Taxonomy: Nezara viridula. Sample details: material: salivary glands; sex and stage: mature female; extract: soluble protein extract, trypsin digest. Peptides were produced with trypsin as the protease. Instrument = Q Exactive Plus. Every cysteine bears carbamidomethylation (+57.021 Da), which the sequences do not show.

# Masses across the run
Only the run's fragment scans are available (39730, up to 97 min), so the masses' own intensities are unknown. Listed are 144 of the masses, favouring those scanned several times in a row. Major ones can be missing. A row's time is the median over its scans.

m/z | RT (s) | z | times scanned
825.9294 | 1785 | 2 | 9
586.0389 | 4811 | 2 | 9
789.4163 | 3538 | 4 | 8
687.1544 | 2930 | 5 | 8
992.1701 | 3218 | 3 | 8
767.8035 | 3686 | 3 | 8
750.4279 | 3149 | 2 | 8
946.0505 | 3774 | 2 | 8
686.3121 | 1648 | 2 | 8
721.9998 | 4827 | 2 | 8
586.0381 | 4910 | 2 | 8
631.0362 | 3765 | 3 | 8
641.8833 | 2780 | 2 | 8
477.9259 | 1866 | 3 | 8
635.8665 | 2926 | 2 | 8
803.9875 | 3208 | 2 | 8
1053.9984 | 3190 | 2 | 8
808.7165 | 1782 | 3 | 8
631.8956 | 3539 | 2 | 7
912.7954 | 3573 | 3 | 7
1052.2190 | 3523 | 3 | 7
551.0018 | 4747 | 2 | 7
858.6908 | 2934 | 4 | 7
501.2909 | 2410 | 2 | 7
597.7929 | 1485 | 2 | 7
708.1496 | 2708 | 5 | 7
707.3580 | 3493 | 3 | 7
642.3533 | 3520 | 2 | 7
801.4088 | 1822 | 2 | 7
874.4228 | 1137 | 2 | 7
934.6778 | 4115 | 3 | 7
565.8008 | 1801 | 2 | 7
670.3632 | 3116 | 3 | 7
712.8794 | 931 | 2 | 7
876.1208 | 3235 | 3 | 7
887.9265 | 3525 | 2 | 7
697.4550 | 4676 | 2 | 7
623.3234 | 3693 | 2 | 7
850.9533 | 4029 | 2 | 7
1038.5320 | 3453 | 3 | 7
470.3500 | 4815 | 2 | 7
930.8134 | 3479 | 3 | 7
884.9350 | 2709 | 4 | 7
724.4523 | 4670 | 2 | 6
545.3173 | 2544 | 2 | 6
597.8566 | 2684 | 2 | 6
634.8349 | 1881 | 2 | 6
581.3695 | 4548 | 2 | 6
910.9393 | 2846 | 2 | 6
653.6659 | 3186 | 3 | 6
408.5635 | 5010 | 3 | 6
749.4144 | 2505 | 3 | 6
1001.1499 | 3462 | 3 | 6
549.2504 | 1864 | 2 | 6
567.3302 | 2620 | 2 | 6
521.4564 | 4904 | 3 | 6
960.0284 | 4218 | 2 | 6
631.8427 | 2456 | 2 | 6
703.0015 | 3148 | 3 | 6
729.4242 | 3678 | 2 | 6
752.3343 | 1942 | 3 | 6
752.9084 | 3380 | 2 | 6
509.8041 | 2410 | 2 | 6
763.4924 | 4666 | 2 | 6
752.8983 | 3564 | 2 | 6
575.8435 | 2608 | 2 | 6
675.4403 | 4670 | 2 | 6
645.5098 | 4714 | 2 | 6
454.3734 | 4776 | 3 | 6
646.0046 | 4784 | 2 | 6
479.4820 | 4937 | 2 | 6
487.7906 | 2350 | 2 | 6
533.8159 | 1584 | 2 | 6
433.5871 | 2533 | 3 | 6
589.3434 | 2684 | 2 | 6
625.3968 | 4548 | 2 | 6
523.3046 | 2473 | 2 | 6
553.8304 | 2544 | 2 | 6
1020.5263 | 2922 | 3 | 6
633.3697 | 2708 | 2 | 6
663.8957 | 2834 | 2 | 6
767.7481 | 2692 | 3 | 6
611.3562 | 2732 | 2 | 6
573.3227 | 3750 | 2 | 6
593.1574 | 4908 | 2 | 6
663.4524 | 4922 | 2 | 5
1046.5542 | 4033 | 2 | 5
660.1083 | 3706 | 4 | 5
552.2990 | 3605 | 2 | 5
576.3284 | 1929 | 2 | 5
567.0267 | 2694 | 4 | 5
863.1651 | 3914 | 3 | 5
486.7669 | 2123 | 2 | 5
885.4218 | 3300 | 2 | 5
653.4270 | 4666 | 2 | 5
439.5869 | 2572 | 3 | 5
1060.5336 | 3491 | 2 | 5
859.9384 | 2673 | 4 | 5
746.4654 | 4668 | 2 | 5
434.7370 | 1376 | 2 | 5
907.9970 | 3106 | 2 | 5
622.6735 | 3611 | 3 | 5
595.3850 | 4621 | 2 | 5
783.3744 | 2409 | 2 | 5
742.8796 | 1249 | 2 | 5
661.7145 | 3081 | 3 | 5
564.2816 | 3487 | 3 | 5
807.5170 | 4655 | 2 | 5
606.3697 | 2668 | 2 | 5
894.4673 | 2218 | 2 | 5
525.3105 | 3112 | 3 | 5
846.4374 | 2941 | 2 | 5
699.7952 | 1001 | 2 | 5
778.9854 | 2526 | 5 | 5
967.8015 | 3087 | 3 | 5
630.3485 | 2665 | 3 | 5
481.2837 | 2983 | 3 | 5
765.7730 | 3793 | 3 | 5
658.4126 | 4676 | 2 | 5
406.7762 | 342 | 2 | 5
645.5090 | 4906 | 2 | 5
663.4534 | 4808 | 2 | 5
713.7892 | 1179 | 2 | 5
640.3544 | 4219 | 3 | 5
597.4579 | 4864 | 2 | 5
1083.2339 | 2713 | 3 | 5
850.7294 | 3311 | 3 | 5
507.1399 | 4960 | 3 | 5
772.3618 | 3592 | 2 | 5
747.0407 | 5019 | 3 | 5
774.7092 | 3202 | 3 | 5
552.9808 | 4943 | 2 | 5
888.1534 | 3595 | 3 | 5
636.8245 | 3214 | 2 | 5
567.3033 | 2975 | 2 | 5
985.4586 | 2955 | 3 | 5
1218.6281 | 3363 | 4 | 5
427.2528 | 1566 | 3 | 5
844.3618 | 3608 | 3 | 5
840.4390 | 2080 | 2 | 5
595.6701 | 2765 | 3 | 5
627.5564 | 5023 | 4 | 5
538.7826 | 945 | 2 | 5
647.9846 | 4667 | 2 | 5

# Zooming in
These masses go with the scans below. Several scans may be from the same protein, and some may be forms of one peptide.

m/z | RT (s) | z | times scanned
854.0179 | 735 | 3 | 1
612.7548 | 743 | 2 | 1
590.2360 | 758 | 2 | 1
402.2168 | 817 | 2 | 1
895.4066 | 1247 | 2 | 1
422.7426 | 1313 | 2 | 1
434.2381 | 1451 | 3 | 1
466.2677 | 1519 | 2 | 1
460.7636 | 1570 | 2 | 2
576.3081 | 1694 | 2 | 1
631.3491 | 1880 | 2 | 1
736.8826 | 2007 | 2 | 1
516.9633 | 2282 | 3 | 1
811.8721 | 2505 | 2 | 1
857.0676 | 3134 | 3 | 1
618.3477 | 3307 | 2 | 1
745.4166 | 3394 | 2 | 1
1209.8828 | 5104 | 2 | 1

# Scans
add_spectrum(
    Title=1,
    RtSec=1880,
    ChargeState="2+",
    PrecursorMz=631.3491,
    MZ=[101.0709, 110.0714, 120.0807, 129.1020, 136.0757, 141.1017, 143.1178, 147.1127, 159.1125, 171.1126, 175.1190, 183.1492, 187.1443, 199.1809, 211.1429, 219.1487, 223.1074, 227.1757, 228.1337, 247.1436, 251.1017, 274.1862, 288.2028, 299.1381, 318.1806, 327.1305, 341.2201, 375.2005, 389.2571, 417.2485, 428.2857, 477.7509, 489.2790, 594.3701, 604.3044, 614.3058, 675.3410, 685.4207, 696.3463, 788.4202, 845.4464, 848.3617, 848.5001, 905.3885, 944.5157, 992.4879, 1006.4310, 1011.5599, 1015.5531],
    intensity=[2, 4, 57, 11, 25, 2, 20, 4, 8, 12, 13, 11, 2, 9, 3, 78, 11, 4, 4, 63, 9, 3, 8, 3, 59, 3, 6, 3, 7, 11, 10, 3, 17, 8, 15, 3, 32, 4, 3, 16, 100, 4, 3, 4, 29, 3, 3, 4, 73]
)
Call: FVAVGLADNTVR, high
Fragment matches: 175.12 y1 | 274.19 y2 | 489.28 y4 | 604.30 y5 | 675.34 y6 | 788.42 y7 | 845.45 y8 | 944.52 y9 | 1015.55 y10 | 247.14 b2 | 318.18 b3 | 417.25 b4 | 219.15 a2 | 389.26 a4 | 143.12 internal VA-CO | 171.11 internal VA | 228.13 internal AVG | 341.22 internal AVGL | 120.08 imm. F

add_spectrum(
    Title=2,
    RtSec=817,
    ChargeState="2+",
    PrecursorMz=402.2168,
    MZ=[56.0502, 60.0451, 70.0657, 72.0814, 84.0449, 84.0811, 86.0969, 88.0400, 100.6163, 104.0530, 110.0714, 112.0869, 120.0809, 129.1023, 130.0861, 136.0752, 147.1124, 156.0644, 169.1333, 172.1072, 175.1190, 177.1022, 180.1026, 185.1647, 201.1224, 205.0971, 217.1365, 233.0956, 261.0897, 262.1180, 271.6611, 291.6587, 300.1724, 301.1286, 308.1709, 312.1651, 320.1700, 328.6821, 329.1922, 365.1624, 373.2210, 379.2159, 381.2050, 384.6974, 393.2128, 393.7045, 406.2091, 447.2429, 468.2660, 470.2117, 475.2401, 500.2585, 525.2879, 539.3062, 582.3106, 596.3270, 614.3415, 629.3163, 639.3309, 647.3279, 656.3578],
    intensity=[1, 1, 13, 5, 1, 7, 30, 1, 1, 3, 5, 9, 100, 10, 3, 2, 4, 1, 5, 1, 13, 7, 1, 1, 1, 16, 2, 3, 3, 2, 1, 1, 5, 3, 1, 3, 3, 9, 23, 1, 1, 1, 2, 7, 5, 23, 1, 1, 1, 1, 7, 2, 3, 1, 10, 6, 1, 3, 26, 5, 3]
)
Call: FGGGRPGR, fairly high
Fragment matches: 175.12 y1 | 329.19 y3 | 271.66 y5++ | 300.17 y6++ | 656.36 y7 | 328.68 y7++ | 205.10 b2 | 262.12 b3 | 475.24 b5 | 629.32 b7 | 312.17 y3-NH3 | 468.27 y4-NH3 | 525.29 y5-NH3 | 582.31 y6-NH3 | 291.66 y6-NH3++ | 639.33 y7-NH3 | 320.17 y7-NH3++ | 301.13 b4-H2O | 177.10 a2 | 447.24 a5 | 393.21 precursor-H2O++ | 393.70 precursor-NH3++ | 70.07 imm. P | 112.09 imm. R-NH3 | 120.08 imm. F

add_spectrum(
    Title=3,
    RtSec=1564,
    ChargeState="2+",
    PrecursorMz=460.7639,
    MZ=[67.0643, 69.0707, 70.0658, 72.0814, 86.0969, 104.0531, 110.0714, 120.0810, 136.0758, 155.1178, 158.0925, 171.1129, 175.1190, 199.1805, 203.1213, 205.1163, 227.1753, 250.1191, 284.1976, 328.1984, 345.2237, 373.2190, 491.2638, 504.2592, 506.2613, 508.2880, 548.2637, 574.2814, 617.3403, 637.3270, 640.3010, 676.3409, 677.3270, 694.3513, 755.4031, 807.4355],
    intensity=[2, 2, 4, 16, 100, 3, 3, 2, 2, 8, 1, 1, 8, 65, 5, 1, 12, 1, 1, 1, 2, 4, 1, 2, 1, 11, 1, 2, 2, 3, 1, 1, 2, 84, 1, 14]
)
Call: IIGEYGLR, high
Fragment matches: 175.12 y1 | 345.22 y3 | 508.29 y4 | 637.33 y5 | 694.35 y6 | 807.44 y7 | 227.18 b2 | 284.20 b3 | 158.09 y1-NH3 | 328.20 y3-NH3 | 491.26 y4-NH3 | 676.34 y6-H2O | 677.33 y6-NH3 | 199.18 a2 | 171.11 internal IG | 86.10 imm. L/I | 136.08 imm. Y

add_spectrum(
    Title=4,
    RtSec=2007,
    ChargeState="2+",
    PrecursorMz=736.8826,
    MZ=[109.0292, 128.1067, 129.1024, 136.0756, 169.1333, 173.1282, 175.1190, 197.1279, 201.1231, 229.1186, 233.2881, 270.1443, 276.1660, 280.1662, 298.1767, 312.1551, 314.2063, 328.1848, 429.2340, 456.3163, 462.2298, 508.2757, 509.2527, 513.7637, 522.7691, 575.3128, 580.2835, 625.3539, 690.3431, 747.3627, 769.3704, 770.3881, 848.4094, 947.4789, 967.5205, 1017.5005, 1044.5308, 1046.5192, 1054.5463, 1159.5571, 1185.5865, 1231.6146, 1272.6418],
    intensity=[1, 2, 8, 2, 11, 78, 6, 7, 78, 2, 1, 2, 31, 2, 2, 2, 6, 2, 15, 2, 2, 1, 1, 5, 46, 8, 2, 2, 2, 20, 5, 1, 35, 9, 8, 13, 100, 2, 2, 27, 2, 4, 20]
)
Call: TVLDPVTGDLADTR, high
Fragment matches: 175.12 y1 | 276.17 y2 | 462.23 y4 | 575.31 y5 | 690.34 y6 | 747.36 y7 | 848.41 y8 | 947.48 y9 | 1044.53 y10 | 522.77 y10++ | 1159.56 y11 | 580.28 y11++ | 1272.64 y12 | 201.12 b2 | 314.21 b3 | 429.23 b4 | 625.35 b6 | 513.76 y10-H2O++ | 508.28 b5-H2O | 173.13 a2 | 169.13 internal PV-CO | 197.13 internal PV | 229.12 internal LD | 280.17 internal PVT-H2O | 298.18 internal PVT | 312.16 internal DPV | 328.18 internal VLD

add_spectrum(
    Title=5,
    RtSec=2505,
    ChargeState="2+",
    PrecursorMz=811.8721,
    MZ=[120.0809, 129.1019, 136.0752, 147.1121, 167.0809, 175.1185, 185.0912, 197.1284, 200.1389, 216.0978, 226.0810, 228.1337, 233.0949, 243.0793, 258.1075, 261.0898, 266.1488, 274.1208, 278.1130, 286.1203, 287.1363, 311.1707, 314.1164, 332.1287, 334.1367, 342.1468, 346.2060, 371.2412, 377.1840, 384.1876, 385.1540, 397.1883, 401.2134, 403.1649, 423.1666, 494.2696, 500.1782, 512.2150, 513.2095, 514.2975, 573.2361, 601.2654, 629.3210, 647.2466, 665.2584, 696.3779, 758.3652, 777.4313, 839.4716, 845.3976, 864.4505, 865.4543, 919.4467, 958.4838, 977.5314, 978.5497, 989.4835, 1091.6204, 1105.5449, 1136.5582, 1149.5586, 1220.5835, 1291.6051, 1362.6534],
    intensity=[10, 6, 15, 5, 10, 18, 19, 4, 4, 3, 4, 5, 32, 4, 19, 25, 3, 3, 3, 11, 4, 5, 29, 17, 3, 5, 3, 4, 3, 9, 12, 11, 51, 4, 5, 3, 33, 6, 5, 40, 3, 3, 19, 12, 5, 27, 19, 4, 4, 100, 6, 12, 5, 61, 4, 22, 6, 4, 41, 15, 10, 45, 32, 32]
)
Call: EMAADFLSEDLPER, high
Fragment matches: 175.12 y1 | 401.21 y3 | 514.30 y4 | 629.32 y5 | 758.37 y6 | 845.40 y7 | 958.48 y8 | 1105.54 y9 | 1220.58 y10 | 1291.61 y11 | 1362.65 y12 | 261.09 b2 | 332.13 b3 | 403.16 b4 | 665.26 b6 | 287.14 y2-NH3 | 384.19 y3-NH3 | 243.08 b2-H2O | 314.12 b3-H2O | 385.15 b4-H2O | 500.18 b5-H2O | 647.25 b6-H2O | 233.09 a2 | 258.11 internal AAD | 274.12 internal MAA | 334.14 internal ADF | 120.08 imm. F

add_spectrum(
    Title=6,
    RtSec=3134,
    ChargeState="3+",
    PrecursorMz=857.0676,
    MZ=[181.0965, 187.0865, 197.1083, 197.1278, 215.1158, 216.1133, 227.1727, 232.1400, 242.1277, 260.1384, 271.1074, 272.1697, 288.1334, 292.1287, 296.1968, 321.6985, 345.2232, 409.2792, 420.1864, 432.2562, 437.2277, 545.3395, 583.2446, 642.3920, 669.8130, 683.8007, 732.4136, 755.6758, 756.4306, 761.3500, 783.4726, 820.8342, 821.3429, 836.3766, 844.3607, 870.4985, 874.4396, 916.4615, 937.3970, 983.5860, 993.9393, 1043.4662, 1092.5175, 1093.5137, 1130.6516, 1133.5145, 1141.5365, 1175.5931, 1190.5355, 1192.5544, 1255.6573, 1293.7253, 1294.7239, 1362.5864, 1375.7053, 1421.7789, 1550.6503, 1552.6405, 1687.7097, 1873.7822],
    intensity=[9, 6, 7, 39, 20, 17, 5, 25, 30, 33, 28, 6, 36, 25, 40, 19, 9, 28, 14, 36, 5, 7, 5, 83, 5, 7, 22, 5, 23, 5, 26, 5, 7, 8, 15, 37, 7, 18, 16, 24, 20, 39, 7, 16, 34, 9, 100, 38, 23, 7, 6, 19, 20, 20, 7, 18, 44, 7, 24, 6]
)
Call: WTPVVLWHGMGDNCCNPLSLGR, high
Fragment matches: 232.14 y2 | 345.22 y3 | 432.26 y4 | 545.34 y5 | 642.39 y6 | 321.70 y6++ | 756.43 y7 | 916.46 y8 | 1190.54 y10 | 1362.59 y12 | 1550.65 y14 | 1687.71 y15 | 844.36 y15++ | 1873.78 y16 | 937.40 y16++ | 993.94 y17++ | 1043.47 y18++ | 1141.54 y20++ | 288.13 b2 | 215.12 y2-NH3 | 260.14 a2 | 197.13 internal PV | 296.20 internal PVV | 409.28 internal PVVL | 437.23 internal LWH | 732.41 internal PVVLWH

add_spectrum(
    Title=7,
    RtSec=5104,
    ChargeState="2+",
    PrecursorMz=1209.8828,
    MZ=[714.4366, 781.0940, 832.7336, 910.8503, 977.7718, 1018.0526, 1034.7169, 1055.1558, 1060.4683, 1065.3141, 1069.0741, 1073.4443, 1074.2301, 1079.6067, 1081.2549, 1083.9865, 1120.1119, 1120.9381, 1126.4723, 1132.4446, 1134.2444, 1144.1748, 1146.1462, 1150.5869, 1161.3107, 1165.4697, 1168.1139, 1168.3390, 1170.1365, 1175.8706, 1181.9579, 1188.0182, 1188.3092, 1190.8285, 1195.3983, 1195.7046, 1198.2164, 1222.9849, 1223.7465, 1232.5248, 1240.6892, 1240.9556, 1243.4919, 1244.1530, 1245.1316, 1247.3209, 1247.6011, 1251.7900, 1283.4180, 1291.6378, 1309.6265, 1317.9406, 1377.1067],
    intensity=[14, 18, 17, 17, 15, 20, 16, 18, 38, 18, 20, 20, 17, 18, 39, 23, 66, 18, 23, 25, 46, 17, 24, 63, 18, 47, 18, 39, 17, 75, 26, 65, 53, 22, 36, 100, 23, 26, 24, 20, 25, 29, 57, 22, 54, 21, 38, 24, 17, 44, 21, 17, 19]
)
Call: not identified

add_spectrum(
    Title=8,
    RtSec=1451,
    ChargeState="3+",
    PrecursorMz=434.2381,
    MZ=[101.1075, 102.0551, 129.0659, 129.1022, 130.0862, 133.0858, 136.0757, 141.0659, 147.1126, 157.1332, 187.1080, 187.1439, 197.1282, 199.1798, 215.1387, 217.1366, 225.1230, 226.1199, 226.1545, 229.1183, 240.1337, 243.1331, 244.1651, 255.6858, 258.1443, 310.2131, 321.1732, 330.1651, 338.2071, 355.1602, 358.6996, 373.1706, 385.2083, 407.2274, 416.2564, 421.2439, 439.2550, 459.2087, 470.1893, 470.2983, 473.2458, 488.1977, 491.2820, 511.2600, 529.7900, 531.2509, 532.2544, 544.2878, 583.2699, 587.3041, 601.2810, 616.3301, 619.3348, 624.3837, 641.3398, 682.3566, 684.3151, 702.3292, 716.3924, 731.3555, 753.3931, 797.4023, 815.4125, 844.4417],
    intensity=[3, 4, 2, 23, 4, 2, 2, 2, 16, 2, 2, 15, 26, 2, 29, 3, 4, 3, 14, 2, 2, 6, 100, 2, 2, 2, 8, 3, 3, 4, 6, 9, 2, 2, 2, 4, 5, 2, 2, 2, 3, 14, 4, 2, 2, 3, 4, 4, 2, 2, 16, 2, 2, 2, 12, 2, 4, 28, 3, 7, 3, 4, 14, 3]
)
Call: ELLTLDEKDPK, high
Fragment matches: 147.11 y1 | 244.17 y2 | 616.33 y5 | 731.36 y6 | 844.44 y7 | 473.25 y8++ | 529.79 y9++ | 243.13 b2 | 129.10 y1-H2O | 130.09 y1-NH3 | 226.15 y2-H2O | 225.12 b2-H2O | 338.21 b3-H2O | 439.26 b4-H2O | 102.06 a1 | 215.14 a2 | 330.17 internal TLD | 355.16 internal DEK-H2O | 373.17 internal DEK | 459.21 internal TLDE | 488.20 internal DEKD | 101.11 imm. K

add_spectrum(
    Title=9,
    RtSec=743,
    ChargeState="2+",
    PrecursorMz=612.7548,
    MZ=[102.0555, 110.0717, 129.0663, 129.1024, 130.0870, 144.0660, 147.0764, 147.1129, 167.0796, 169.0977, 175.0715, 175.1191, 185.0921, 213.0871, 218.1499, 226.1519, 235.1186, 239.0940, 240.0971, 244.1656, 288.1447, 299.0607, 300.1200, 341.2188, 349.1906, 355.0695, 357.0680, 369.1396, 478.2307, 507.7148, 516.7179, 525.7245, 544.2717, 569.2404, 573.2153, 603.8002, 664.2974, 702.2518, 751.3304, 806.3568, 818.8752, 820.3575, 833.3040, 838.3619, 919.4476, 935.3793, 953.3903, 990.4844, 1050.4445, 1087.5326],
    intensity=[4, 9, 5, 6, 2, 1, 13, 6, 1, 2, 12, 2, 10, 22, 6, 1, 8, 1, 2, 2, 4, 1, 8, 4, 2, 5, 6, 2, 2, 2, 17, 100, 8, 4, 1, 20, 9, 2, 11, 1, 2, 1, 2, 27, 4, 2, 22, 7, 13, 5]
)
Call: SSPDSSGEEMAK, high
Fragment matches: 147.11 y1 | 218.15 y2 | 349.19 y3 | 478.23 y4 | 664.30 y6 | 751.33 y7 | 838.36 y8 | 953.39 y9 | 1050.44 y10 | 525.72 y10++ | 569.24 y11++ | 175.07 b2 | 129.10 y1-H2O | 130.09 y1-NH3 | 820.36 y8-H2O | 935.38 y9-H2O | 516.72 y10-H2O++ | 369.14 b4-H2O | 147.08 a2 | 167.08 internal SP-H2O | 185.09 internal SP | 213.09 internal PD | 300.12 internal SPD | 573.22 internal PDSSGE | 102.06 imm. E

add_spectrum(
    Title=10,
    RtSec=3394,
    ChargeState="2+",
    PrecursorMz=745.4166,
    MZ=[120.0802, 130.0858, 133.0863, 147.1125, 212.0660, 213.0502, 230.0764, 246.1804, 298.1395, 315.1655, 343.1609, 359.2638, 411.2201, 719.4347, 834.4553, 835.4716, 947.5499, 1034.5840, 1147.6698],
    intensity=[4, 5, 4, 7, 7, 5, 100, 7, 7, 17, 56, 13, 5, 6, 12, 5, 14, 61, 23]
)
Call: DNLLSLDNFVLVK, high
Fragment matches: 147.11 y1 | 246.18 y2 | 359.26 y3 | 947.55 y8 | 1034.58 y9 | 1147.67 y10 | 230.08 b2 | 343.16 b3 | 130.09 y1-NH3 | 212.07 b2-H2O | 213.05 b2-NH3 | 315.17 a3 | 120.08 imm. F

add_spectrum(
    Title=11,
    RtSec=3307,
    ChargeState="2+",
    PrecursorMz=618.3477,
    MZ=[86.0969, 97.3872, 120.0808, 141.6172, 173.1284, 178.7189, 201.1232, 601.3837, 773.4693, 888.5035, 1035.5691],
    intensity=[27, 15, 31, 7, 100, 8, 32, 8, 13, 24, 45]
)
Call: SIFDTALELVK, fairly high
Fragment matches: 601.38 y5 | 773.47 y7 | 888.50 y8 | 1035.57 y9 | 201.12 b2 | 173.13 a2 | 86.10 imm. L/I | 120.08 imm. F

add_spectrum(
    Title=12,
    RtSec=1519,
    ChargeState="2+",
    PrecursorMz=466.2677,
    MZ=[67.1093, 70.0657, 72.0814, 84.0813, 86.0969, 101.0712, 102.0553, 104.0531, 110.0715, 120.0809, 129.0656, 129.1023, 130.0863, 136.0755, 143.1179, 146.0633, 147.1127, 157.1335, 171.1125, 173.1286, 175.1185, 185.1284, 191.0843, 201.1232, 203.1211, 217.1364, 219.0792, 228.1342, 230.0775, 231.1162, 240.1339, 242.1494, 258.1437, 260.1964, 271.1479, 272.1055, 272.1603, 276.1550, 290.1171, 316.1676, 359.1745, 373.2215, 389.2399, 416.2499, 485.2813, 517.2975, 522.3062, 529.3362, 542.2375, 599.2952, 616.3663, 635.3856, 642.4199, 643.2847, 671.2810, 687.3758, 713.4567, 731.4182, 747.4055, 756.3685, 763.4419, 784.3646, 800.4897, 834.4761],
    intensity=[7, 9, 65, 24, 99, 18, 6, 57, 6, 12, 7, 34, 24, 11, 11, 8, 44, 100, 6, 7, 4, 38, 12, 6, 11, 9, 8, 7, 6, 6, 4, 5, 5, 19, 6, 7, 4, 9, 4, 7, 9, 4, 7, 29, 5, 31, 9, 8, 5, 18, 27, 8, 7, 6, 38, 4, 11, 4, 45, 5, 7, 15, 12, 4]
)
Call: AIMVGAIEK, high
Fragment matches: 147.11 y1 | 276.16 y2 | 389.24 y3 | 517.30 y5 | 616.37 y6 | 747.41 y7 | 185.13 b2 | 316.17 b3 | 129.10 y1-H2O | 130.09 y1-NH3 | 258.14 y2-H2O | 157.13 a2 | 101.07 internal GA-CO | 129.07 internal GA | 203.12 internal MV-CO | 228.13 internal VGA | 231.12 internal MV | 242.15 internal GAI | 359.17 internal MVGA | 72.08 imm. V | 84.08 imm. K-NH3 | 86.10 imm. L/I | 102.06 imm. E | 104.05 imm. M

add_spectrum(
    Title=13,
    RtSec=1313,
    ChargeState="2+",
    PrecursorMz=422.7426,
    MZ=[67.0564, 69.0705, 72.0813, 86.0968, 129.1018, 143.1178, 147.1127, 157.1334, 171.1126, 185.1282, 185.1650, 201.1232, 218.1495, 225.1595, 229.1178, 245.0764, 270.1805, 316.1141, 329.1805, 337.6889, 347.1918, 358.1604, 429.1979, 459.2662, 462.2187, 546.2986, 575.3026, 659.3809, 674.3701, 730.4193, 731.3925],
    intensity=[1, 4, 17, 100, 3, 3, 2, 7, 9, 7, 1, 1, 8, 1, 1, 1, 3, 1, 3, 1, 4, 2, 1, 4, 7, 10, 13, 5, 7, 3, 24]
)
Call: IGVLDEAK, high
Fragment matches: 147.11 y1 | 218.15 y2 | 347.19 y3 | 462.22 y4 | 575.30 y5 | 674.37 y6 | 337.69 y6++ | 731.39 y7 | 171.11 b2 | 270.18 b3 | 129.10 y1-H2O | 201.12 y2-NH3 | 329.18 y3-H2O | 143.12 a2 | 229.12 internal LD | 245.08 internal DE | 316.11 internal DEA | 358.16 internal LDE | 429.20 internal LDEA | 72.08 imm. V | 86.10 imm. L/I
Likely also present: IAISGGGLR/2 at m/z 422.26, with 185.13 b2 | 459.27 y5 | 546.30 y6 | 659.38 y7 | 730.42 y8

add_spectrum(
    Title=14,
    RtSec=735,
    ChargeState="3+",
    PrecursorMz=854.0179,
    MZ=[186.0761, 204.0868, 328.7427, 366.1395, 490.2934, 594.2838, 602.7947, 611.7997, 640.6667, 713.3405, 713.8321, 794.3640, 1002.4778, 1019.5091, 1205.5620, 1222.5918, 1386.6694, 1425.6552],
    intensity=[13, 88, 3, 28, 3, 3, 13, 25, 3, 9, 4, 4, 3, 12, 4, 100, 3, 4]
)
Call: SFDMDYSSSCASGSEAEDRRFR, very low
Fragment matches: 1222.59 y10 | 611.80 y10++ | 1205.56 y10-NH3 | 602.79 y10-H2O++

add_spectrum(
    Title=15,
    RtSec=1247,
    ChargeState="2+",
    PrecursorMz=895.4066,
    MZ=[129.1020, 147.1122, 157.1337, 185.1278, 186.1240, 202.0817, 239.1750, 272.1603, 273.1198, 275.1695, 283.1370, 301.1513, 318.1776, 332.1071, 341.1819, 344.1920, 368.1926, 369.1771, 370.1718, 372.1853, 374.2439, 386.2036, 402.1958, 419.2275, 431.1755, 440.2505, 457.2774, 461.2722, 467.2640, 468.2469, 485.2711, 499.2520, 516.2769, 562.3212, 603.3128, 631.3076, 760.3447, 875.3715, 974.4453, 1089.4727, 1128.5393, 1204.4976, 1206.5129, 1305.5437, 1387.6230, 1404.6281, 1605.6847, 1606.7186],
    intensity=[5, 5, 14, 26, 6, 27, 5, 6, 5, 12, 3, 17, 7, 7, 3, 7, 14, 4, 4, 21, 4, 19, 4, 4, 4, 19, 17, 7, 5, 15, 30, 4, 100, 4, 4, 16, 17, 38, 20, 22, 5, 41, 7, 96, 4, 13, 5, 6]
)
Call: LASNVTDDVDEDPTGNK, high
Fragment matches: 147.11 y1 | 318.18 y3 | 419.23 y4 | 516.28 y5 | 631.31 y6 | 760.34 y7 | 875.37 y8 | 974.45 y9 | 1089.47 y10 | 1204.50 y11 | 1305.54 y12 | 1404.63 y13 | 1605.68 y15 | 185.13 b2 | 272.16 b3 | 386.20 b4 | 485.27 b5 | 129.10 y1-H2O | 301.15 y3-NH3 | 402.20 y4-NH3 | 499.25 y5-NH3 | 368.19 b4-H2O | 369.18 b4-NH3 | 467.26 b5-H2O | 468.25 b5-NH3 | 157.13 a2 | 457.28 a5 | 202.08 internal SN | 273.12 internal ASN | 332.11 internal TDD | 370.17 internal PTGN | 372.19 internal ASNV | 431.18 internal VTDD

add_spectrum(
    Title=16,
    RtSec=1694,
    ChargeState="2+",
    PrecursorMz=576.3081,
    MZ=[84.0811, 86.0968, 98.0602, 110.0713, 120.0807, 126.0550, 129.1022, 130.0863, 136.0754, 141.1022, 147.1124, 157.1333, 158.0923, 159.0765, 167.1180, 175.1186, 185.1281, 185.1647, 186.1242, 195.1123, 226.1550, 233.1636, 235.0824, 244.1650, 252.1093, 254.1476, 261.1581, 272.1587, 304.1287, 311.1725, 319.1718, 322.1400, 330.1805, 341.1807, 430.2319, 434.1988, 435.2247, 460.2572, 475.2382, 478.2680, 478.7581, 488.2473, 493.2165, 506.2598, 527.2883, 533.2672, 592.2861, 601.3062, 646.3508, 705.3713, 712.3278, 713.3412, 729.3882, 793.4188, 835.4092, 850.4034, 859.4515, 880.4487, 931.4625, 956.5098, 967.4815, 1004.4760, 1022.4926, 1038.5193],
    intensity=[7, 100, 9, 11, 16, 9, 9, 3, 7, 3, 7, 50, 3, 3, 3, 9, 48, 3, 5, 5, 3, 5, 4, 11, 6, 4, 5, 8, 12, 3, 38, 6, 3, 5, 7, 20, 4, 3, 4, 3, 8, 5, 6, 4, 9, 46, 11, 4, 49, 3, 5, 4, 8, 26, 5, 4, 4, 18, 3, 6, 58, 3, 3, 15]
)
Call: LASSFIVDGSR, high
Fragment matches: 175.12 y1 | 319.17 y3 | 434.20 y4 | 533.27 y5 | 646.35 y6 | 793.42 y7 | 880.45 y8 | 967.48 y9 | 1038.52 y10 | 185.13 b2 | 272.16 b3 | 506.26 b5 | 158.09 y1-NH3 | 475.24 y9-H2O++ | 167.12 b2-H2O | 254.15 b3-H2O | 341.18 b4-H2O | 488.25 b5-H2O | 157.13 a2 | 244.17 a3 | 478.27 a5 | 159.08 internal AS | 233.16 internal FI-CO | 261.16 internal FI | 304.13 internal SSF-H2O | 322.14 internal SSF | 435.22 internal SSFI | 86.10 imm. L/I | 120.08 imm. F

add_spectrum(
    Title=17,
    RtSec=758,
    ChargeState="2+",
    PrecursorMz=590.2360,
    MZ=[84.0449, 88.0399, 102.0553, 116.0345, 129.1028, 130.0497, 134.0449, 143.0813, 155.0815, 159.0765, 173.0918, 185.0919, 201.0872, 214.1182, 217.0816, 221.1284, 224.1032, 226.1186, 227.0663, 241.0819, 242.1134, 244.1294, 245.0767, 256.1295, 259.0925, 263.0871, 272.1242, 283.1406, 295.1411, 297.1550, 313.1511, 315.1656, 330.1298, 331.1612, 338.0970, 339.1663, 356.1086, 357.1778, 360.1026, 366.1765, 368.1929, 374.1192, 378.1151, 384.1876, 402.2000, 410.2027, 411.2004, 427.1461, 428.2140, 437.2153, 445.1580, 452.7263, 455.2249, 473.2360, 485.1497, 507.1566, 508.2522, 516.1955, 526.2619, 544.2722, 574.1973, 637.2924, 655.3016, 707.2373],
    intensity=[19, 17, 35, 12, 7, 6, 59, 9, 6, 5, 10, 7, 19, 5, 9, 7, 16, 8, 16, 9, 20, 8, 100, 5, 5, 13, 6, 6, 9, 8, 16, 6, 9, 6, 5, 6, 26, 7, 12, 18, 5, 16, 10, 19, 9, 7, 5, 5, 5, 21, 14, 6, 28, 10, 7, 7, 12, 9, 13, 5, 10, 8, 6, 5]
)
Call: GTTAAAAEEDED, high
Fragment matches: 134.04 y1 | 263.09 y2 | 378.12 y3 | 507.16 y4 | 707.24 y6 | 159.08 b2 | 331.16 b4 | 402.20 b5 | 473.24 b6 | 544.27 b7 | 116.03 y1-H2O | 245.08 y2-H2O | 360.10 y3-H2O | 242.11 b3-H2O | 313.15 b4-H2O | 384.19 b5-H2O | 455.22 b6-H2O | 526.26 b7-H2O | 655.30 b8-H2O | 143.08 internal AA | 155.08 internal TA-H2O | 173.09 internal TA | 201.09 internal AE | 214.12 internal AAA | 226.12 internal TAA-H2O | 241.08 internal EE-H2O | 244.13 internal TAA | 259.09 internal EE | 272.12 internal AAE | 315.17 internal TAAA | 330.13 internal AEE | 356.11 internal EED-H2O | 374.12 internal EED | 445.16 internal AEED | 84.04 imm. E-H2O | 88.04 imm. D | 102.06 imm. E

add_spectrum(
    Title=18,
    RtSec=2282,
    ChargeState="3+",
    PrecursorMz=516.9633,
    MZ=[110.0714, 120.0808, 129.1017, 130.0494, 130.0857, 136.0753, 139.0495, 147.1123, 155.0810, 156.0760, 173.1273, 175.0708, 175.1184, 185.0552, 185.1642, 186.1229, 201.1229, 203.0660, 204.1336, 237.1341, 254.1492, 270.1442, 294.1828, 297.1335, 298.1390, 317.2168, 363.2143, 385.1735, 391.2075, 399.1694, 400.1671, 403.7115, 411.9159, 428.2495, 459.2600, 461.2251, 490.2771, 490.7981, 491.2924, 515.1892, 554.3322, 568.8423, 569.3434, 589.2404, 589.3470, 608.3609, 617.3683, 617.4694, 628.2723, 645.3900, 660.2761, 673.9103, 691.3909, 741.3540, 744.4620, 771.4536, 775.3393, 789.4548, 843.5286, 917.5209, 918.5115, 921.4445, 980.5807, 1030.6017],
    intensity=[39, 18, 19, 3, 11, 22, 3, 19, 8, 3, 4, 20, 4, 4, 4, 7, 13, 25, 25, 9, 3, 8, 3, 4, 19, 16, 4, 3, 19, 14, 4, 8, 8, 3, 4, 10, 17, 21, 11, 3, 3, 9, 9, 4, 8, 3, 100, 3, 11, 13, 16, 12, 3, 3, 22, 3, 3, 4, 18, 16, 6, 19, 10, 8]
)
Call: DSLPGVHVVSLQIGK, high
Fragment matches: 147.11 y1 | 204.13 y2 | 317.22 y3 | 645.39 y6 | 744.46 y7 | 843.53 y8 | 980.58 y9 | 490.80 y9++ | 568.84 y11++ | 617.37 y12++ | 411.92 y12+++ | 673.91 y13++ | 203.07 b2 | 129.10 y1-H2O | 130.09 y1-NH3 | 186.12 y2-H2O | 428.25 y4-NH3 | 608.36 y12-H2O++ | 185.06 b2-H2O | 298.14 b3-H2O | 175.07 a2 | 155.08 internal PG | 173.13 internal SL-CO | 201.12 internal SL | 237.13 internal VH | 254.15 internal PGV | 391.21 internal PGVH | 490.28 internal PGVHV | 589.35 internal PGVHVV | 110.07 imm. H | 569.34 y11++ M+1

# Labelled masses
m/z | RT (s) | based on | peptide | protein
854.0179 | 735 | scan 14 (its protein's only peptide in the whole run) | SFDMDYSSSCASGSEAEDRRFR (only a guess) | La-related protein 6 (A0A9P0EFC5), if the peptide is right (rests on one peptide)
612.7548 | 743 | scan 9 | SSPDSSGEEMAK | Translation initiation factor eIF2B subunit alpha (A0A9P0HCE0)
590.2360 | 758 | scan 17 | GTTAAAAEEDED | Small ribosomal subunit protein uS4 (A0A9P0E1E5)
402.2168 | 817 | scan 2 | FGGGRPGR | Small ribosomal subunit protein uS4 (A0A9P0E1E5)
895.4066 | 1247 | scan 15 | LASNVTDDVDEDPTGNK | Splicing factor 3B subunit 3 (A0A9P0H9Z2)
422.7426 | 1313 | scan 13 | IGVLDEAK | Small ribosomal subunit protein uS4 (A0A9P0E1E5)
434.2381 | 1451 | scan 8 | ELLTLDEKDPK | Small ribosomal subunit protein uS4 (A0A9P0E1E5)
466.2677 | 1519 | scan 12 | AIMVGAIEK | Splicing factor 3B subunit 3 (A0A9P0H9Z2)
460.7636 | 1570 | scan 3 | IIGEYGLR | Small ribosomal subunit protein uS4 (A0A9P0E1E5)
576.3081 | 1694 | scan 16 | LASSFIVDGSR | Translation initiation factor eIF2B subunit alpha (A0A9P0HCE0)
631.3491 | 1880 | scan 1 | FVAVGLADNTVR | Splicing factor 3B subunit 3 (A0A9P0H9Z2)
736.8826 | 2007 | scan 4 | TVLDPVTGDLADTR | Splicing factor 3B subunit 3 (A0A9P0H9Z2)
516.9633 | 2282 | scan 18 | DSLPGVHVVSLQIGK | Palmitoyl-protein thioesterase 1 (A0A9P0MMY2)
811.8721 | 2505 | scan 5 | EMAADFLSEDLPER | Splicing factor 3B subunit 3 (A0A9P0H9Z2)
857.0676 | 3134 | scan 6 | WTPVVLWHGMGDNCCNPLSLGR | Palmitoyl-protein thioesterase 1 (A0A9P0MMY2)
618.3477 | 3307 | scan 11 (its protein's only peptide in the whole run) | SIFDTALELVK | Uncharacterized protein (A0A9P0H439) (rests on one peptide)
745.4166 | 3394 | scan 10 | DNLLSLDNFVLVK | Palmitoyl-protein thioesterase 1 (A0A9P0MMY2)
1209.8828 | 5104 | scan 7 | not assigned | -

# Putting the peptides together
- Scans 1, 4, 5, 12 and 15: 5 peptides of Splicing factor 3B subunit 3 (NEZAVI_LOCUS7770, A0A9P0H9Z2). These scans cover residues 129-137, 604-615, 669-682, 829-842 and 1051-1067 of its 1210 residues.
- Scans 2, 3, 8, 13 and 17: 5 peptides of Small ribosomal subunit protein uS4 (NEZAVI_LOCUS1789, A0A9P0E1E5). These scans cover residues 32-39, 60-70, 85-92, 166-173 and 182-193 of its 193 residues.
- Scans 6, 10 and 18: 3 peptides of Palmitoyl-protein thioesterase 1 (NEZAVI_LOCUS8374, A0A9P0MMY2). These scans cover residues 19-40, 47-61 and 204-216 of its 295 residues.
- Scans 9 and 16: 2 peptides of Translation initiation factor eIF2B subunit alpha (NEZAVI_LOCUS9089, A0A9P0HCE0). These scans cover residues 115-125 and 156-167 of its 301 residues.